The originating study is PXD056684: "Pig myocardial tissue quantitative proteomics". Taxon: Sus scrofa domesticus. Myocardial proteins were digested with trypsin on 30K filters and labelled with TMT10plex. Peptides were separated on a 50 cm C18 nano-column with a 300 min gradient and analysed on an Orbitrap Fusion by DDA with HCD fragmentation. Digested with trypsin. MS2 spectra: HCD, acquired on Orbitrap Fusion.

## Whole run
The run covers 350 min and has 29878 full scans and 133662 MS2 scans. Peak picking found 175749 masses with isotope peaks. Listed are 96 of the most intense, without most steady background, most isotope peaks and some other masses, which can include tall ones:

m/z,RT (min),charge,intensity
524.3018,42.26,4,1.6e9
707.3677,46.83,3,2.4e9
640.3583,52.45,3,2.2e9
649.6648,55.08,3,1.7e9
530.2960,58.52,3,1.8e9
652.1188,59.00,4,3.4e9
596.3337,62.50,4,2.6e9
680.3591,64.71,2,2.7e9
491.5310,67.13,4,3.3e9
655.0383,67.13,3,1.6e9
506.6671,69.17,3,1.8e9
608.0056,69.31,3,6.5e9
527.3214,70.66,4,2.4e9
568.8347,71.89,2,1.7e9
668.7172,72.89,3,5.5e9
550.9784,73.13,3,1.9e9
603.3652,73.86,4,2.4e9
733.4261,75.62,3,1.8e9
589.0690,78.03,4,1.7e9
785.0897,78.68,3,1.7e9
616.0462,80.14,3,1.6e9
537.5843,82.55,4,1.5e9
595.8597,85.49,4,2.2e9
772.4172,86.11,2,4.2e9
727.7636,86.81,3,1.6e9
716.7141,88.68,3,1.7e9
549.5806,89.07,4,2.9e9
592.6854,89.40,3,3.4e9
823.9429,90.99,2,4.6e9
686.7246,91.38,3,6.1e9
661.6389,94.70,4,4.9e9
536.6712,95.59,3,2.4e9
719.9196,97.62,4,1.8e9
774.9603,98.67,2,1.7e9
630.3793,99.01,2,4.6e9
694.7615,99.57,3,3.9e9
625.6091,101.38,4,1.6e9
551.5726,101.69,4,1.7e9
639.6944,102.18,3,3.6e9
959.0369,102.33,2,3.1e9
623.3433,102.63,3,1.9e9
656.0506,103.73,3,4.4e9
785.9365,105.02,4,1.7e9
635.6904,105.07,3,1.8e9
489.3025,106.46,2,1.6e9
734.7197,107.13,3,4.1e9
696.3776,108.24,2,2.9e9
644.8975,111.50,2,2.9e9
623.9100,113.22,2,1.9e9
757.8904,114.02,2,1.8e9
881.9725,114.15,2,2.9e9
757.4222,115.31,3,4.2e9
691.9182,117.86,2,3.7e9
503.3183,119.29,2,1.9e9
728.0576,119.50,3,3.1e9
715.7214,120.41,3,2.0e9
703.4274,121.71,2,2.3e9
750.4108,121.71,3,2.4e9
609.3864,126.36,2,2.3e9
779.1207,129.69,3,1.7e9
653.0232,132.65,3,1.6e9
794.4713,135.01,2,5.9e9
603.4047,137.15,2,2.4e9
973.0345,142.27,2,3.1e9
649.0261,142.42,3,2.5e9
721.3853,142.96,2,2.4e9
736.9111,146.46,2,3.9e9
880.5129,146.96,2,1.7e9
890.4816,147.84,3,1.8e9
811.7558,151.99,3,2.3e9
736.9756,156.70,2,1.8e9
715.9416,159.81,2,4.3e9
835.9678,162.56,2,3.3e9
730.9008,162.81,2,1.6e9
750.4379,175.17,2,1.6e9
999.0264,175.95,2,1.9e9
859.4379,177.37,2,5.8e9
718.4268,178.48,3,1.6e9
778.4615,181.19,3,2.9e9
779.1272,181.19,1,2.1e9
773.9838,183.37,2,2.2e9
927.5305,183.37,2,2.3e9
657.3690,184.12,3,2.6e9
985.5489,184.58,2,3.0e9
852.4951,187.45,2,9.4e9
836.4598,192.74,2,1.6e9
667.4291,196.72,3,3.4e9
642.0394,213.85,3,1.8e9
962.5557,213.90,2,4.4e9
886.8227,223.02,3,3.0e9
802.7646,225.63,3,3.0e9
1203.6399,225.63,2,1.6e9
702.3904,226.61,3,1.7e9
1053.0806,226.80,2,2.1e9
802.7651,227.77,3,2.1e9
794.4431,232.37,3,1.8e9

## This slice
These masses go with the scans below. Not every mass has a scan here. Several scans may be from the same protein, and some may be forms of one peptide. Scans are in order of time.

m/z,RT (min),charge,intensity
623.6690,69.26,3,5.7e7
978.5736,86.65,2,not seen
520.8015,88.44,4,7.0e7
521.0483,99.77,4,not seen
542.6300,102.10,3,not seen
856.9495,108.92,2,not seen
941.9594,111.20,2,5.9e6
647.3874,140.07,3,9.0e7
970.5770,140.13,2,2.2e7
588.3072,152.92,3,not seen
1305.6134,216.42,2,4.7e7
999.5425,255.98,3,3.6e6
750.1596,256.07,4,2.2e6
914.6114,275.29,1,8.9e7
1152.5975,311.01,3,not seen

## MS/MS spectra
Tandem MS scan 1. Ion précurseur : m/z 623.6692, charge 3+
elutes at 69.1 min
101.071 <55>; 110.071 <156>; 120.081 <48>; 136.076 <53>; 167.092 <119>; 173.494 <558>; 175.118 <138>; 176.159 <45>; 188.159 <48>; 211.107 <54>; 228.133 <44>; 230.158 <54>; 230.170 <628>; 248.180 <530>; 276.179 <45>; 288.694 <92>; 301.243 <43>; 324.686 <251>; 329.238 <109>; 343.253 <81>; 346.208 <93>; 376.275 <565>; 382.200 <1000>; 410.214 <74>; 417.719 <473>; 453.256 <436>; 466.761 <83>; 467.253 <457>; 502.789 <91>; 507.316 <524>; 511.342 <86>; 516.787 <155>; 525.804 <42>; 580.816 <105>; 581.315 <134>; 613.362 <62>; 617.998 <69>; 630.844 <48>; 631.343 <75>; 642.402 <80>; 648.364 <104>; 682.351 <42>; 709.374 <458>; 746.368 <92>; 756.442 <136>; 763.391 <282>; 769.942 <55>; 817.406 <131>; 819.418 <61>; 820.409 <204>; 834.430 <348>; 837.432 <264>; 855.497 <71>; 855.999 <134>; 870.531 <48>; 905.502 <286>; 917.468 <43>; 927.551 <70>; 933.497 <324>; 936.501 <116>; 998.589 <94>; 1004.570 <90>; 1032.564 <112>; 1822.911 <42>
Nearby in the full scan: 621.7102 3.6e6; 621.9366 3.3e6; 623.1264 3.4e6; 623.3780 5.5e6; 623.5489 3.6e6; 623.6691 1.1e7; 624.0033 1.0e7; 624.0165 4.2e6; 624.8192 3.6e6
Interpreted peaks: Q immonium 101.07 | F immonium 120.08 | internal VQ 228.13 | cleaved tag 230.17 | b3(2+) 324.69 | y1 376.28 | b4(2+) 382.20 | y5-H2O(2+) 410.21 | b5(2+) 417.72 | b6(2+) 467.25 | y2 507.32 | b7(2+) 516.79 | b8(2+) 580.82 | b8(2+) isotope 581.32 | precursor-NH3(3+) 618.00 | b3-NH3 631.34 | b3 648.36 | y4 709.37 | b4-NH3 746.37 | b4 763.39 | b5-NH3 817.41 | y5-H2O 819.42 | y5-NH3 820.41 | b5 834.43 | y5 837.43 | a6 905.50 | b6 933.50 | y6 936.50 | a7 1004.57 | b7 1032.56
Proposed peptide: [TMT6plex]-RFDDAVVQSDMK[TMT6plex]
Probability correct: 0.99
From: Heat shock cognate 71 kDa protein isoform X1 (A0A480ECX1)
Looks chimeric with: [TMT6plex]-VLAENLAGPGK[TMT6plex]PSR, charge 3, m/z 623.04; its peaks: y1 175.12 | b4 642.40 | b5 756.44 | y6 870.53 | y7 927.55 | y8 998.59

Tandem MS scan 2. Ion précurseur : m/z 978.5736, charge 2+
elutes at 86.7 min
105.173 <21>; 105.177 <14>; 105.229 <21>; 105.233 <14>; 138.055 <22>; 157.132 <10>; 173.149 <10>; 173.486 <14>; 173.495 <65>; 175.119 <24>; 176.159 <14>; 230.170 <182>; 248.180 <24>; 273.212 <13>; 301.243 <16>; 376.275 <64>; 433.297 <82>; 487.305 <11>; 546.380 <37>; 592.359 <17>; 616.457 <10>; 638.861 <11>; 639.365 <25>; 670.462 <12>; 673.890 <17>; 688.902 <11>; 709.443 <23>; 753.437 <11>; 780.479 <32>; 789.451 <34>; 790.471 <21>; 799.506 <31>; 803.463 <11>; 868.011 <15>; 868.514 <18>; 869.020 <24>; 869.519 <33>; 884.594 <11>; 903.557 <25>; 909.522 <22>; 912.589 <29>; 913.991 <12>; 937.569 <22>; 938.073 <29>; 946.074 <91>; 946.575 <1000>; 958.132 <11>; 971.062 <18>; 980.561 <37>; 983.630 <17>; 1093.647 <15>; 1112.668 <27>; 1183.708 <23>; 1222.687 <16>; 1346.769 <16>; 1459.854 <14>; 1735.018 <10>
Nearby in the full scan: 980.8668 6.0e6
Interpreted peaks: cleaved tag 230.17 | y1 376.28 | y2 433.30 | y3 546.38 | b2-CH4SO 670.46 | y4 709.44 | y5 780.48 | y10(2+) 790.47 | b3-CH4SO 799.51 | y6 909.52 | b4-CH4SO 912.59 | precursor-CH4SO(2+) 946.58 | y7 980.56 | b5-CH4SO 983.63 | y8 1093.65 | b6-CH4SO 1112.67 | b7-CH4SO 1183.71 | y9 1222.69 | b8-CH4SO 1346.77 | b9-CH4SO 1459.85
Proposed peptide: [TMT6plex]-M[Oxidation]K[TMT6plex]EIAEAYLGK[TMT6plex]
Probability correct: 0.90
From: Heat shock cognate 71 kDa protein isoform X1 (A0A480ECX1)

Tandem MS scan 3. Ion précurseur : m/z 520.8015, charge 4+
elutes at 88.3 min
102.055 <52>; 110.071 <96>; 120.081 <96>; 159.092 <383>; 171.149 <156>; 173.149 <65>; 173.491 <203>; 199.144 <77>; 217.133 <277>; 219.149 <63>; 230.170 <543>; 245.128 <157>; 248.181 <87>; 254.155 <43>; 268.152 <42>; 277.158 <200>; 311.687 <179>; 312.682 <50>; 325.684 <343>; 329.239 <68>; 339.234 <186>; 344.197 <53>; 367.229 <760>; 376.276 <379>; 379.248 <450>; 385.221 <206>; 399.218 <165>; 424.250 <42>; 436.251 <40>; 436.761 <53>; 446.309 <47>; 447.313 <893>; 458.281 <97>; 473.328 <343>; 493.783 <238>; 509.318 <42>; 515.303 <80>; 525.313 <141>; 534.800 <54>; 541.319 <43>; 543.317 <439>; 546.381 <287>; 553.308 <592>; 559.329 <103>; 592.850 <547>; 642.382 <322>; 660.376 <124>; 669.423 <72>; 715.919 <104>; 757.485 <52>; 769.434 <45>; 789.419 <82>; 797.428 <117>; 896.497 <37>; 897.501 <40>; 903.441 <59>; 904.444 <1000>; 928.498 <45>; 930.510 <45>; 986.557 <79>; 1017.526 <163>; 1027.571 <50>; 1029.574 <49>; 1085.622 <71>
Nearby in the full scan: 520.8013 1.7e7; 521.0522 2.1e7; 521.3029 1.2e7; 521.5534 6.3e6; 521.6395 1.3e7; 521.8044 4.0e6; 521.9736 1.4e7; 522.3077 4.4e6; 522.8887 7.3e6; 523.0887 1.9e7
Interpreted peaks: H immonium 110.07 | F immonium 120.08 | W immonium 159.09 | internal VV-CO 171.15 | internal VV 199.14 | internal PF-CO 217.13 | cleaved tag 230.17 | internal PF 245.13 | b2-H2O(2+) 268.15 | b2(2+) 277.16 | b3(2+) 325.68 | a1 339.23 | internal PFV 344.20 | b1 367.23 | y1 376.28 | y5(2+) 379.25 | b4(2+) 399.22 | y6(2+) 436.76 | y2 473.33 | y7(2+) 493.78 | a2 525.31 | y8-NH3(2+) 534.80 | y8(2+) 543.32 | b2 553.31 | y9(2+) 592.85 | y10(2+) 642.38 | y4-NH3 669.42 | y11(2+) 715.92 | y5 757.49 | a4 769.43 | b4 797.43 | b5 896.50 | b5 isotope 897.50 | y7 986.56 | y8 1085.62
Proposed peptide: [TMT6plex]-HWPFVVVNDAGRPK[TMT6plex]
Probability correct: 0.99
From: Heat shock cognate 71 kDa protein isoform X1 (A0A480ECX1)

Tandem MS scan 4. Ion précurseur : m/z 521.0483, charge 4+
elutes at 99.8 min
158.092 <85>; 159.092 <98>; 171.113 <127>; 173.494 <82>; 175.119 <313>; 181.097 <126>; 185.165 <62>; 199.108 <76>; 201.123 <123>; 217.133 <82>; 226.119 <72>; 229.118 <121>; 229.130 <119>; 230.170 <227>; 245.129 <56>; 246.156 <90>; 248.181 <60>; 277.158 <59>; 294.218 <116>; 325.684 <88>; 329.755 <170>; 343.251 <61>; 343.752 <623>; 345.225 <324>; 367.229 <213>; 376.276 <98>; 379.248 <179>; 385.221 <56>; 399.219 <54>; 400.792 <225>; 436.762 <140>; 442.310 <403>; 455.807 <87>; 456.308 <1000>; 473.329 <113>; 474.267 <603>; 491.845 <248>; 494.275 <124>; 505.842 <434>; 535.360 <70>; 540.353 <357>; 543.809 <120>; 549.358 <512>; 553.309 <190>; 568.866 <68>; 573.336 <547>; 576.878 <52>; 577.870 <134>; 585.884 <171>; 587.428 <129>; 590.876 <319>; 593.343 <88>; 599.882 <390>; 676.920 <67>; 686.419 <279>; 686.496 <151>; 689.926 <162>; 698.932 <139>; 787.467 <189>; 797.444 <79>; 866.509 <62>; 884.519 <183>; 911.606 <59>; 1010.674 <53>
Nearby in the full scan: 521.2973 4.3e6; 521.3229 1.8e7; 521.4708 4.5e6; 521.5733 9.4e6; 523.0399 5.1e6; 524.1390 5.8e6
Against scan 3, the neutral mass is about 0.99 Da heavier. Shared peaks include scan 3's b2, b2(2+), b3(2+), b4(2+), y1, y2, y5(2+) and y6(2+). Shifted by that mass, divided by the ion's charge: that scan's y7(2+) to 494.28, y8(2+) to 543.81, y9(2+) to 593.34.
Interpreted peaks: W immonium 159.09 | cleaved tag 230.17 | b2(2+) 277.16 | b3(2+) 325.68 | b1 367.23 | y1 376.28 | y5(2+) 379.25 | b4(2+) 399.22 | y6(2+) 436.76 | y2 473.33 | y7(2+) 494.28 | y8(2+) 543.81 | b2 553.31 | y9(2+) 593.34
Proposed peptide: [TMT6plex]-HWPFVVVN[Deamidated]DAGRPK[TMT6plex]
Probability correct: 0.99
From: Heat shock cognate 71 kDa protein isoform X1 (A0A480ECX1)

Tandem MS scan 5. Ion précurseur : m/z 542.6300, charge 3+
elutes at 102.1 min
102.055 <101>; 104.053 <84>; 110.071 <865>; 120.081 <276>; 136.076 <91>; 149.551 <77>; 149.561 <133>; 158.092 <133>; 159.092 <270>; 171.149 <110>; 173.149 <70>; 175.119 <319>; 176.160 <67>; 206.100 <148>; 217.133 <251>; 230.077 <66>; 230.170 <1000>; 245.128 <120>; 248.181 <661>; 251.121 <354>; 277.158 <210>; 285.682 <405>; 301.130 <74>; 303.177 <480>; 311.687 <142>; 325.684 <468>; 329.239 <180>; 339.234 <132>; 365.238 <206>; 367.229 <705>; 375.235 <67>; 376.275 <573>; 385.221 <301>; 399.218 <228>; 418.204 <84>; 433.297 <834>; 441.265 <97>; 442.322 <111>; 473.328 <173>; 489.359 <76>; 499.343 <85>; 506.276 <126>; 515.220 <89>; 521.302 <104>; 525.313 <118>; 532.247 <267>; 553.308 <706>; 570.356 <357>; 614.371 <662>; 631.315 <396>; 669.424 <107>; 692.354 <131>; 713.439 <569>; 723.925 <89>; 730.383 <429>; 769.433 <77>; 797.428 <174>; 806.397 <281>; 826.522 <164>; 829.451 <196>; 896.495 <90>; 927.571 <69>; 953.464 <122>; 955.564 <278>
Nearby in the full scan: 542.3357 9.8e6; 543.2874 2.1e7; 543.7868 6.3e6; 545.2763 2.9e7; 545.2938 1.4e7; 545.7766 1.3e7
Relative to scan 3, the neutral mass is about 454.31 Da lighter. The peaks in common include that scan's b1, b2, b2(2+), b3(2+), b4, b4(2+) and b5. Shifted by that mass: that scan's y5 to 303.18 (y3 here), y7 to 532.25 (y5 here), y8 to 631.32 (y6 here).
Interpreted peaks: H immonium 110.07 | F immonium 120.08 | y1-NH3 158.09 | W immonium 159.09 | y1 175.12 | internal PF-CO 217.13 | internal ND 230.08 | cleaved tag 230.17 | internal PF 245.13 | b2(2+) 277.16 | y3 303.18 | b3(2+) 325.68 | a1 339.23 | b1 367.23 | b4(2+) 399.22 | y4 418.20 | y5-NH3 515.22 | a2 525.31 | y5 532.25 | b2 553.31 | y6 631.32 | y7 730.38 | a4 769.43 | b4 797.43 | y8 829.45 | b5 896.50
Proposed peptide: [TMT6plex]-HWPFVVVNDAGR
Probability correct: 0.99
From: Heat shock cognate 71 kDa protein isoform X1 (A0A480ECX1)

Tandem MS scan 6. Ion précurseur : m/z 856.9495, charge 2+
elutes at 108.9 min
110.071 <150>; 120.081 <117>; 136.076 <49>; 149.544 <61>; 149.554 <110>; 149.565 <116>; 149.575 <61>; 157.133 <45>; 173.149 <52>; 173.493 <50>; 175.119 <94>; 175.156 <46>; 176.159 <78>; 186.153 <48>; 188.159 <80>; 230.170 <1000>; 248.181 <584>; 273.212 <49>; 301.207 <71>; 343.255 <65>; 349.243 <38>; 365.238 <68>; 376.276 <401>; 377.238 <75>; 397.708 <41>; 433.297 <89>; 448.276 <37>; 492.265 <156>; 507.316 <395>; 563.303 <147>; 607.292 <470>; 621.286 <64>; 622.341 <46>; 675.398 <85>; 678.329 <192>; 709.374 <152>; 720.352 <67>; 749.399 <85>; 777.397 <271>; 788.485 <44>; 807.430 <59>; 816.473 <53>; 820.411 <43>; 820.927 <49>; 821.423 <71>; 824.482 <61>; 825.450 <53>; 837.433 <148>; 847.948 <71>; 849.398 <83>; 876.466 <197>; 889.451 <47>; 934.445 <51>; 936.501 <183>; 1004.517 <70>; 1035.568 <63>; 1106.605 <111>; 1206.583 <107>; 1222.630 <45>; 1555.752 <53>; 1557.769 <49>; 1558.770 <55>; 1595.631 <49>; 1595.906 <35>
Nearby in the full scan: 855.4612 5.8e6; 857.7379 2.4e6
Relative to scan 1, the neutral mass is about 156.10 Da lighter. Recurring here: that scan's y1, y2, y4, y5 and y6. Shifted by that mass: that scan's b3 to 492.27 (b2 here), b4 to 607.29 (b3 here), b5 to 678.33 (b4 here), b6 to 777.40 (b5 here), b7 to 876.47 (b6 here).
Interpreted peaks: F immonium 120.08 | cleaved tag 230.17 | a1 349.24 | y1 376.28 | b1 377.24 | b2 492.27 | y2 507.32 | b3 607.29 | y3 622.34 | b4 678.33 | y4 709.37 | a5 749.40 | b5 777.40 | y5-NH3 820.41 | y5 837.43 | precursor-H2O(2+) 847.95 | b6 876.47 | y6 936.50 | b7 1004.52 | y7 1035.57 | y8 1106.61 | b9 1206.58
Proposed peptide: [TMT6plex]-FDDAVVQSDMK[TMT6plex]
Probability correct: 0.99
From: Heat shock cognate 71 kDa protein isoform X1 (A0A480ECX1)

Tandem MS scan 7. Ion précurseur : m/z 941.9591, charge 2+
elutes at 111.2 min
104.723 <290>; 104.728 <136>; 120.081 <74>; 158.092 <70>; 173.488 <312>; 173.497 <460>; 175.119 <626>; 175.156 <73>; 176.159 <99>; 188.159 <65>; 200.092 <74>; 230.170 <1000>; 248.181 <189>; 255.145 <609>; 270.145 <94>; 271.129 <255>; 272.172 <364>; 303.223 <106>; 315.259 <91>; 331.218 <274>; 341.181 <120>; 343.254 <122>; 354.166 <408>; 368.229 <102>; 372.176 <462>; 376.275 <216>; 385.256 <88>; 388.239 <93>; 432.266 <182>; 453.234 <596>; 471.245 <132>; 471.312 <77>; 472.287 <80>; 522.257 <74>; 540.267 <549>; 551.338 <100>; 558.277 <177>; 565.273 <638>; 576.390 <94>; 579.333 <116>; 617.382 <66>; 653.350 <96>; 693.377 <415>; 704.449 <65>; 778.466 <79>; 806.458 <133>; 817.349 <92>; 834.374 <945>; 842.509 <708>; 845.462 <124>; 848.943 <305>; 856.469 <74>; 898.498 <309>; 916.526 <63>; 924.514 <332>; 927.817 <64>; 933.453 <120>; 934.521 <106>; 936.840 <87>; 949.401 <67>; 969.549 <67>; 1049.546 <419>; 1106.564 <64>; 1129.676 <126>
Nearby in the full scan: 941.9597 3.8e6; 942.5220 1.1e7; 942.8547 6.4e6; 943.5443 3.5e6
Interpreted peaks: F immonium 120.08 | y1-NH3 158.09 | y1 175.12 | cleaved tag 230.17 | a1 303.22 | b1 331.22 | b2 432.27 | a3 551.34 | y4 565.27 | b3 579.33 | b4 693.38 | a5 778.47 | b5 806.46 | y7-NH3 817.35 | y7 834.37 | precursor-NH3(2+) 933.45 | b6 934.52 | y8 949.40 | b7 1049.55 | b8 1106.56
Proposed peptide: [TMT6plex]-TTFNIQDGPDFQDR
Probability correct: 0.99
From: Thioredoxin, mitochondrial (A0A480X966)

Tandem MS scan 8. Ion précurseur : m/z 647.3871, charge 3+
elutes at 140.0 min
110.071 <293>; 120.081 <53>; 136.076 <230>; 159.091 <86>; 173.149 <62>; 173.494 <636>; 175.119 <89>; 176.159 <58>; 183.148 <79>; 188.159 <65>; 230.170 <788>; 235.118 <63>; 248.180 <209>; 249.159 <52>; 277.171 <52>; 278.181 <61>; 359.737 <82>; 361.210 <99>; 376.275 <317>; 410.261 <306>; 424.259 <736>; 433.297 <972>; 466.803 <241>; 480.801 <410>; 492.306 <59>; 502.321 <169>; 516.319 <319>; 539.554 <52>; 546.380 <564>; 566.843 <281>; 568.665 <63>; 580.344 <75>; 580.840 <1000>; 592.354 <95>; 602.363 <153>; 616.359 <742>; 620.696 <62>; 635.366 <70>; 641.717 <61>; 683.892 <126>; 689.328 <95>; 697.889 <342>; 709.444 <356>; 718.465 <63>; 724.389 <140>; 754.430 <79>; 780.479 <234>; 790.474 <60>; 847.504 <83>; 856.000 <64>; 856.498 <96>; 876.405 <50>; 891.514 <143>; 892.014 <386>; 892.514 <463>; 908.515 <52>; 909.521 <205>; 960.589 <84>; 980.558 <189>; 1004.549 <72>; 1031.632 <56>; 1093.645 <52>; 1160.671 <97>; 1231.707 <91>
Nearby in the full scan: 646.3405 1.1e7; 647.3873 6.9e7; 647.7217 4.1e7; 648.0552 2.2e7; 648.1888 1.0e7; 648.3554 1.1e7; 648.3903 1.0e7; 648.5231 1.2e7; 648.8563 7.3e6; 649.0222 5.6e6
Compared with scan 2, this peptide measures about 15.99 Da lighter. The peaks in common include that scan's y2, y3, y4, y5, y6, y7, y8 and y10(2+).
Interpreted peaks: Y immonium 136.08 | cleaved tag 230.17 | b2(2+) 359.74 | b1 361.21 | y1 376.28 | b3(2+) 424.26 | y2 433.30 | b4(2+) 480.80 | b5(2+) 516.32 | y3 546.38 | b6(2+) 580.84 | b7(2+) 616.36 | precursor-NH3(3+) 641.72 | b8(2+) 697.89 | y4 709.44 | b2 718.47 | b9(2+) 754.43 | y5 780.48 | y10(2+) 790.47 | b3 847.50 | y6-H2O 891.51 | y6 909.52 | b4 960.59 | y7 980.56 | b5 1031.63 | y8 1093.65 | b6 1160.67 | b7 1231.71
Proposed peptide: [TMT6plex]-MK[TMT6plex]EIAEAYLGK[TMT6plex]
Probability correct: 0.99
From: Heat shock cognate 71 kDa protein isoform X1 (A0A480ECX1)

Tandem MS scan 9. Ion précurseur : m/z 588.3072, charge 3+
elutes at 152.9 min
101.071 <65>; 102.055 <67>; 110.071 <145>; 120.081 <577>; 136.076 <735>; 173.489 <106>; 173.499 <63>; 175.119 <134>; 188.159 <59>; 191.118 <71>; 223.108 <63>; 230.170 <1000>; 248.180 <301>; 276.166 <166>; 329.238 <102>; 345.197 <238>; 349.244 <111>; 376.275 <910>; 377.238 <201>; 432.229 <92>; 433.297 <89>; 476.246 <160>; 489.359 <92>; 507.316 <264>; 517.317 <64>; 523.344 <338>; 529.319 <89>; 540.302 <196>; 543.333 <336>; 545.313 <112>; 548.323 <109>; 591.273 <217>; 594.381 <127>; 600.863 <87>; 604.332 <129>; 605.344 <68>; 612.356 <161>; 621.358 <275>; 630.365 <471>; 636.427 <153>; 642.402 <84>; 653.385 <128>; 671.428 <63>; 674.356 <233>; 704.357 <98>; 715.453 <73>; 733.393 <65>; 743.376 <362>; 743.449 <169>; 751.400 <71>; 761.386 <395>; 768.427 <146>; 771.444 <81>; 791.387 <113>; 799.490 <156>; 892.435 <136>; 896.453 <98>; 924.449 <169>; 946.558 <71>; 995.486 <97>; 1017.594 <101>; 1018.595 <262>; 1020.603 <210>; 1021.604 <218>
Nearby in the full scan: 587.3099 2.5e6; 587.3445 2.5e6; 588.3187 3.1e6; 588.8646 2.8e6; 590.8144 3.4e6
Interpreted peaks: E immonium 102.06 | F immonium 120.08 | Y immonium 136.08 | cleaved tag 230.17 | b1 345.20 | y1 376.28 | b2 432.23 | y2 507.32 | a3 517.32 | b3 545.31 | y3-NH3 604.33 | y3 621.36 | b4 674.36 | a5 733.39 | b5-H2O 743.38 | y4-NH3 751.40 | b5 761.39 | y4 768.43 | a6 896.45 | b6 924.45 | b7 995.49
Proposed peptide: [TMT6plex]-N[Deamidated]SLESYAFNMK[TMT6plex]
Probability correct: 0.99
From: Heat shock cognate 71 kDa protein isoform X1 (A0A480ECX1)

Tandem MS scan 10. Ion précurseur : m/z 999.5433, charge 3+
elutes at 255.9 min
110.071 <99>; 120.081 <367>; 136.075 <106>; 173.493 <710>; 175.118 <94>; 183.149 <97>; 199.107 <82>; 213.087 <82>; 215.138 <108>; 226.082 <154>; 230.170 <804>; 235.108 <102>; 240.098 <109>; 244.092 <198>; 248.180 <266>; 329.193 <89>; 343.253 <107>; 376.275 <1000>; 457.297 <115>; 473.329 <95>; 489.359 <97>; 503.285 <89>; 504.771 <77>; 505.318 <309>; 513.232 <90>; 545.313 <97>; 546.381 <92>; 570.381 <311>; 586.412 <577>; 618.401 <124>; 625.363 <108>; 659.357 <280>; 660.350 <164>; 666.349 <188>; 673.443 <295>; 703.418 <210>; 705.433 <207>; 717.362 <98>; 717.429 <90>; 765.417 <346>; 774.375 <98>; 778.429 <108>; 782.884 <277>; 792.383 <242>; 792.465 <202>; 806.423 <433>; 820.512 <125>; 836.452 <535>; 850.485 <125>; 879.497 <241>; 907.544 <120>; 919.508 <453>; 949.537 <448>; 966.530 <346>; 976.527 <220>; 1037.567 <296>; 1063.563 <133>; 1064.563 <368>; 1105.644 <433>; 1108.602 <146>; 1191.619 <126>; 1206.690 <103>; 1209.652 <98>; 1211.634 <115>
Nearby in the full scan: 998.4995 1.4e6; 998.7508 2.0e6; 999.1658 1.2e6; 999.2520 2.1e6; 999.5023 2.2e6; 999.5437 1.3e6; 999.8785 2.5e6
Interpreted peaks: F immonium 120.08 | cleaved tag 230.17 | y1 376.28 | y2 489.36 | b3 545.31 | y3 586.41 | b4 659.36 | y4 673.44 | a5 778.43 | b5 806.42 | y5 820.51 | y6 907.54 | b6 919.51 | b7 976.53 | b8 1063.56 | y8 1105.64 | b9 1191.62 | y9 1206.69
Proposed peptide: [TMT6plex]-ESVNFLGSQQNMLLTPTSFSPLK[TMT6plex]
Probability correct: 0.99
From: NIPSNAP domain-containing protein (LOC100739365, A0A4X1VE49)

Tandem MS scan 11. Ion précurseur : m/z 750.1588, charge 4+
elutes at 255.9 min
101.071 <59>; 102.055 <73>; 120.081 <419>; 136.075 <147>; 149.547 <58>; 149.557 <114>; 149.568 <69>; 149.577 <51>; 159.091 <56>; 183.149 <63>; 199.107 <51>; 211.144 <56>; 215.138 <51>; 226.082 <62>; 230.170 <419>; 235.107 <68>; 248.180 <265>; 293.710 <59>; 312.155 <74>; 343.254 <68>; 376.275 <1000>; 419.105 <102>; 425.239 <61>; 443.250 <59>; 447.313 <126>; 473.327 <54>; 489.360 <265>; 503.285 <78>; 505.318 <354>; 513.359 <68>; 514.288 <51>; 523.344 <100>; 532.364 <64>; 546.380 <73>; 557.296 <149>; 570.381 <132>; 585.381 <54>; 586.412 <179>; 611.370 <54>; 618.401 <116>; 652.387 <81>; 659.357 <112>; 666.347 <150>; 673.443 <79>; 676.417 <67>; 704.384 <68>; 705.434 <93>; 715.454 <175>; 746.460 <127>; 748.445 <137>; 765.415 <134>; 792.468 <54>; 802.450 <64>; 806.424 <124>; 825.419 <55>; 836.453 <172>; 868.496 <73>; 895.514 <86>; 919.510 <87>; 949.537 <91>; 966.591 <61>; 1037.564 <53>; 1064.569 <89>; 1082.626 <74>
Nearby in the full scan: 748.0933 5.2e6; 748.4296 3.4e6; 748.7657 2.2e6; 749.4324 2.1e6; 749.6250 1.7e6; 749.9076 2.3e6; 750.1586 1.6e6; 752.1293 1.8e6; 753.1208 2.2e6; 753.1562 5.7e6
Interpreted peaks: Q immonium 101.07 | E immonium 102.06 | F immonium 120.08 | cleaved tag 230.17 | y3(2+) 293.71 | y1 376.28 | y2 489.36 | y3 586.41 | b4 659.36 | y4 673.44 | b5 806.42 | b6 919.51
Proposed peptide: [TMT6plex]-ESVNFLGSQQNMLLTPTSFSPLK[TMT6plex] picked at isotope +1
Probability correct: 0.85
From: NIPSNAP domain-containing protein (LOC100739365, A0A4X1VE49)

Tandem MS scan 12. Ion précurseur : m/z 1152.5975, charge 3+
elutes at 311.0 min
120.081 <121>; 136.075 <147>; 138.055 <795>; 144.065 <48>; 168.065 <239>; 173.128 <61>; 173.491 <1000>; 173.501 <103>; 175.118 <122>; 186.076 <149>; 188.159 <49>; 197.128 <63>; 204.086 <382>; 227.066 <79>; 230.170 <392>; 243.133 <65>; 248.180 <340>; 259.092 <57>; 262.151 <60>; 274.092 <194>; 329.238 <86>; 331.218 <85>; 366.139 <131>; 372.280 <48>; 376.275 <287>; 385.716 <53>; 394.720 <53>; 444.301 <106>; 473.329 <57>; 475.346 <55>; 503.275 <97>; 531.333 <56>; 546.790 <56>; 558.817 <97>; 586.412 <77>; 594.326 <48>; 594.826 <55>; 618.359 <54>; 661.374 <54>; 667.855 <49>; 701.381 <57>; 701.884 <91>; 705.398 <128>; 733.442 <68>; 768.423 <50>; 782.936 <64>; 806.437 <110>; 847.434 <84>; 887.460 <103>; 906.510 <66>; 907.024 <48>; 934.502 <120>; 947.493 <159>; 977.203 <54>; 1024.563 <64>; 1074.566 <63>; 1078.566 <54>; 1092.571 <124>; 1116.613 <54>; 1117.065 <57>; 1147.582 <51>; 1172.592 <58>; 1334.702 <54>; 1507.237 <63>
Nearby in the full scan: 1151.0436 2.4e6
Interpreted peaks: F immonium 120.08 | Y immonium 136.08 | y1 175.12 | cleaved tag 230.17 | b1 331.22 | b2 444.30 | b3 531.33 | b4 618.36 | b5 705.40 | b6 806.44 | a7 906.51 | b7 934.50 | b9-H2O 1074.57 | b9 1092.57 | y20-H2O(2+) 1172.59 | b11 1334.70
Proposed peptide: [TMT6plex]-TLSSSTQASIEIDSLYEGIDFYTSITRAR picked at isotope +2
Probability correct: 0.90
From: Heat shock cognate 71 kDa protein isoform X1 (A0A480ECX1)

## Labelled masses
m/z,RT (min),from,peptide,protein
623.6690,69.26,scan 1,[TMT6plex]-RFDDAVVQSDMK[TMT6plex],Heat shock cognate 71 kDa protein isoform X1 (A0A480ECX1)
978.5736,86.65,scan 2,[TMT6plex]-M[Oxidation]K[TMT6plex]EIAEAYLGK[TMT6plex],Heat shock cognate 71 kDa protein isoform X1 (A0A480ECX1)
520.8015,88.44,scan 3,[TMT6plex]-HWPFVVVNDAGRPK[TMT6plex],Heat shock cognate 71 kDa protein isoform X1 (A0A480ECX1)
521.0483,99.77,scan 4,[TMT6plex]-HWPFVVVN[Deamidated]DAGRPK[TMT6plex],Heat shock cognate 71 kDa protein isoform X1 (A0A480ECX1)
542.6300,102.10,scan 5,[TMT6plex]-HWPFVVVNDAGR,Heat shock cognate 71 kDa protein isoform X1 (A0A480ECX1)
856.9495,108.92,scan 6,[TMT6plex]-FDDAVVQSDMK[TMT6plex],Heat shock cognate 71 kDa protein isoform X1 (A0A480ECX1)
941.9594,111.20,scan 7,[TMT6plex]-TTFNIQDGPDFQDR,"Thioredoxin, mitochondrial (A0A480X966)"
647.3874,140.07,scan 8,[TMT6plex]-MK[TMT6plex]EIAEAYLGK[TMT6plex],Heat shock cognate 71 kDa protein isoform X1 (A0A480ECX1)
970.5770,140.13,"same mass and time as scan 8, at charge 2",[TMT6plex]-MK[TMT6plex]EIAEAYLGK[TMT6plex],Heat shock cognate 71 kDa protein isoform X1 (A0A480ECX1)
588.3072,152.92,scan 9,[TMT6plex]-N[Deamidated]SLESYAFNMK[TMT6plex],Heat shock cognate 71 kDa protein isoform X1 (A0A480ECX1)
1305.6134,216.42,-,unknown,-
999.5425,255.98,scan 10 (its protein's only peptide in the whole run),[TMT6plex]-ESVNFLGSQQNMLLTPTSFSPLK[TMT6plex],NIPSNAP domain-containing protein (A0A4X1VE49) (rests on one peptide)
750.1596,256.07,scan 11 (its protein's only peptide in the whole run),[TMT6plex]-ESVNFLGSQQNMLLTPTSFSPLK[TMT6plex] picked at isotope +1,NIPSNAP domain-containing protein (A0A4X1VE49) (rests on one peptide)
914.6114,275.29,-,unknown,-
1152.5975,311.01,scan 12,[TMT6plex]-TLSSSTQASIEIDSLYEGIDFYTSITRAR picked at isotope +2,Heat shock cognate 71 kDa protein isoform X1 (A0A480ECX1)

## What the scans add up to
- Scans 1, 2, 3, 4, 5, 6, 8, 9 and 12: 7 peptides of Heat shock cognate 71 kDa protein isoform X1 (A0A480ECX1). These scans cover residues 77-102, 127-137, 273-301 and 540-550 of its 646 residues.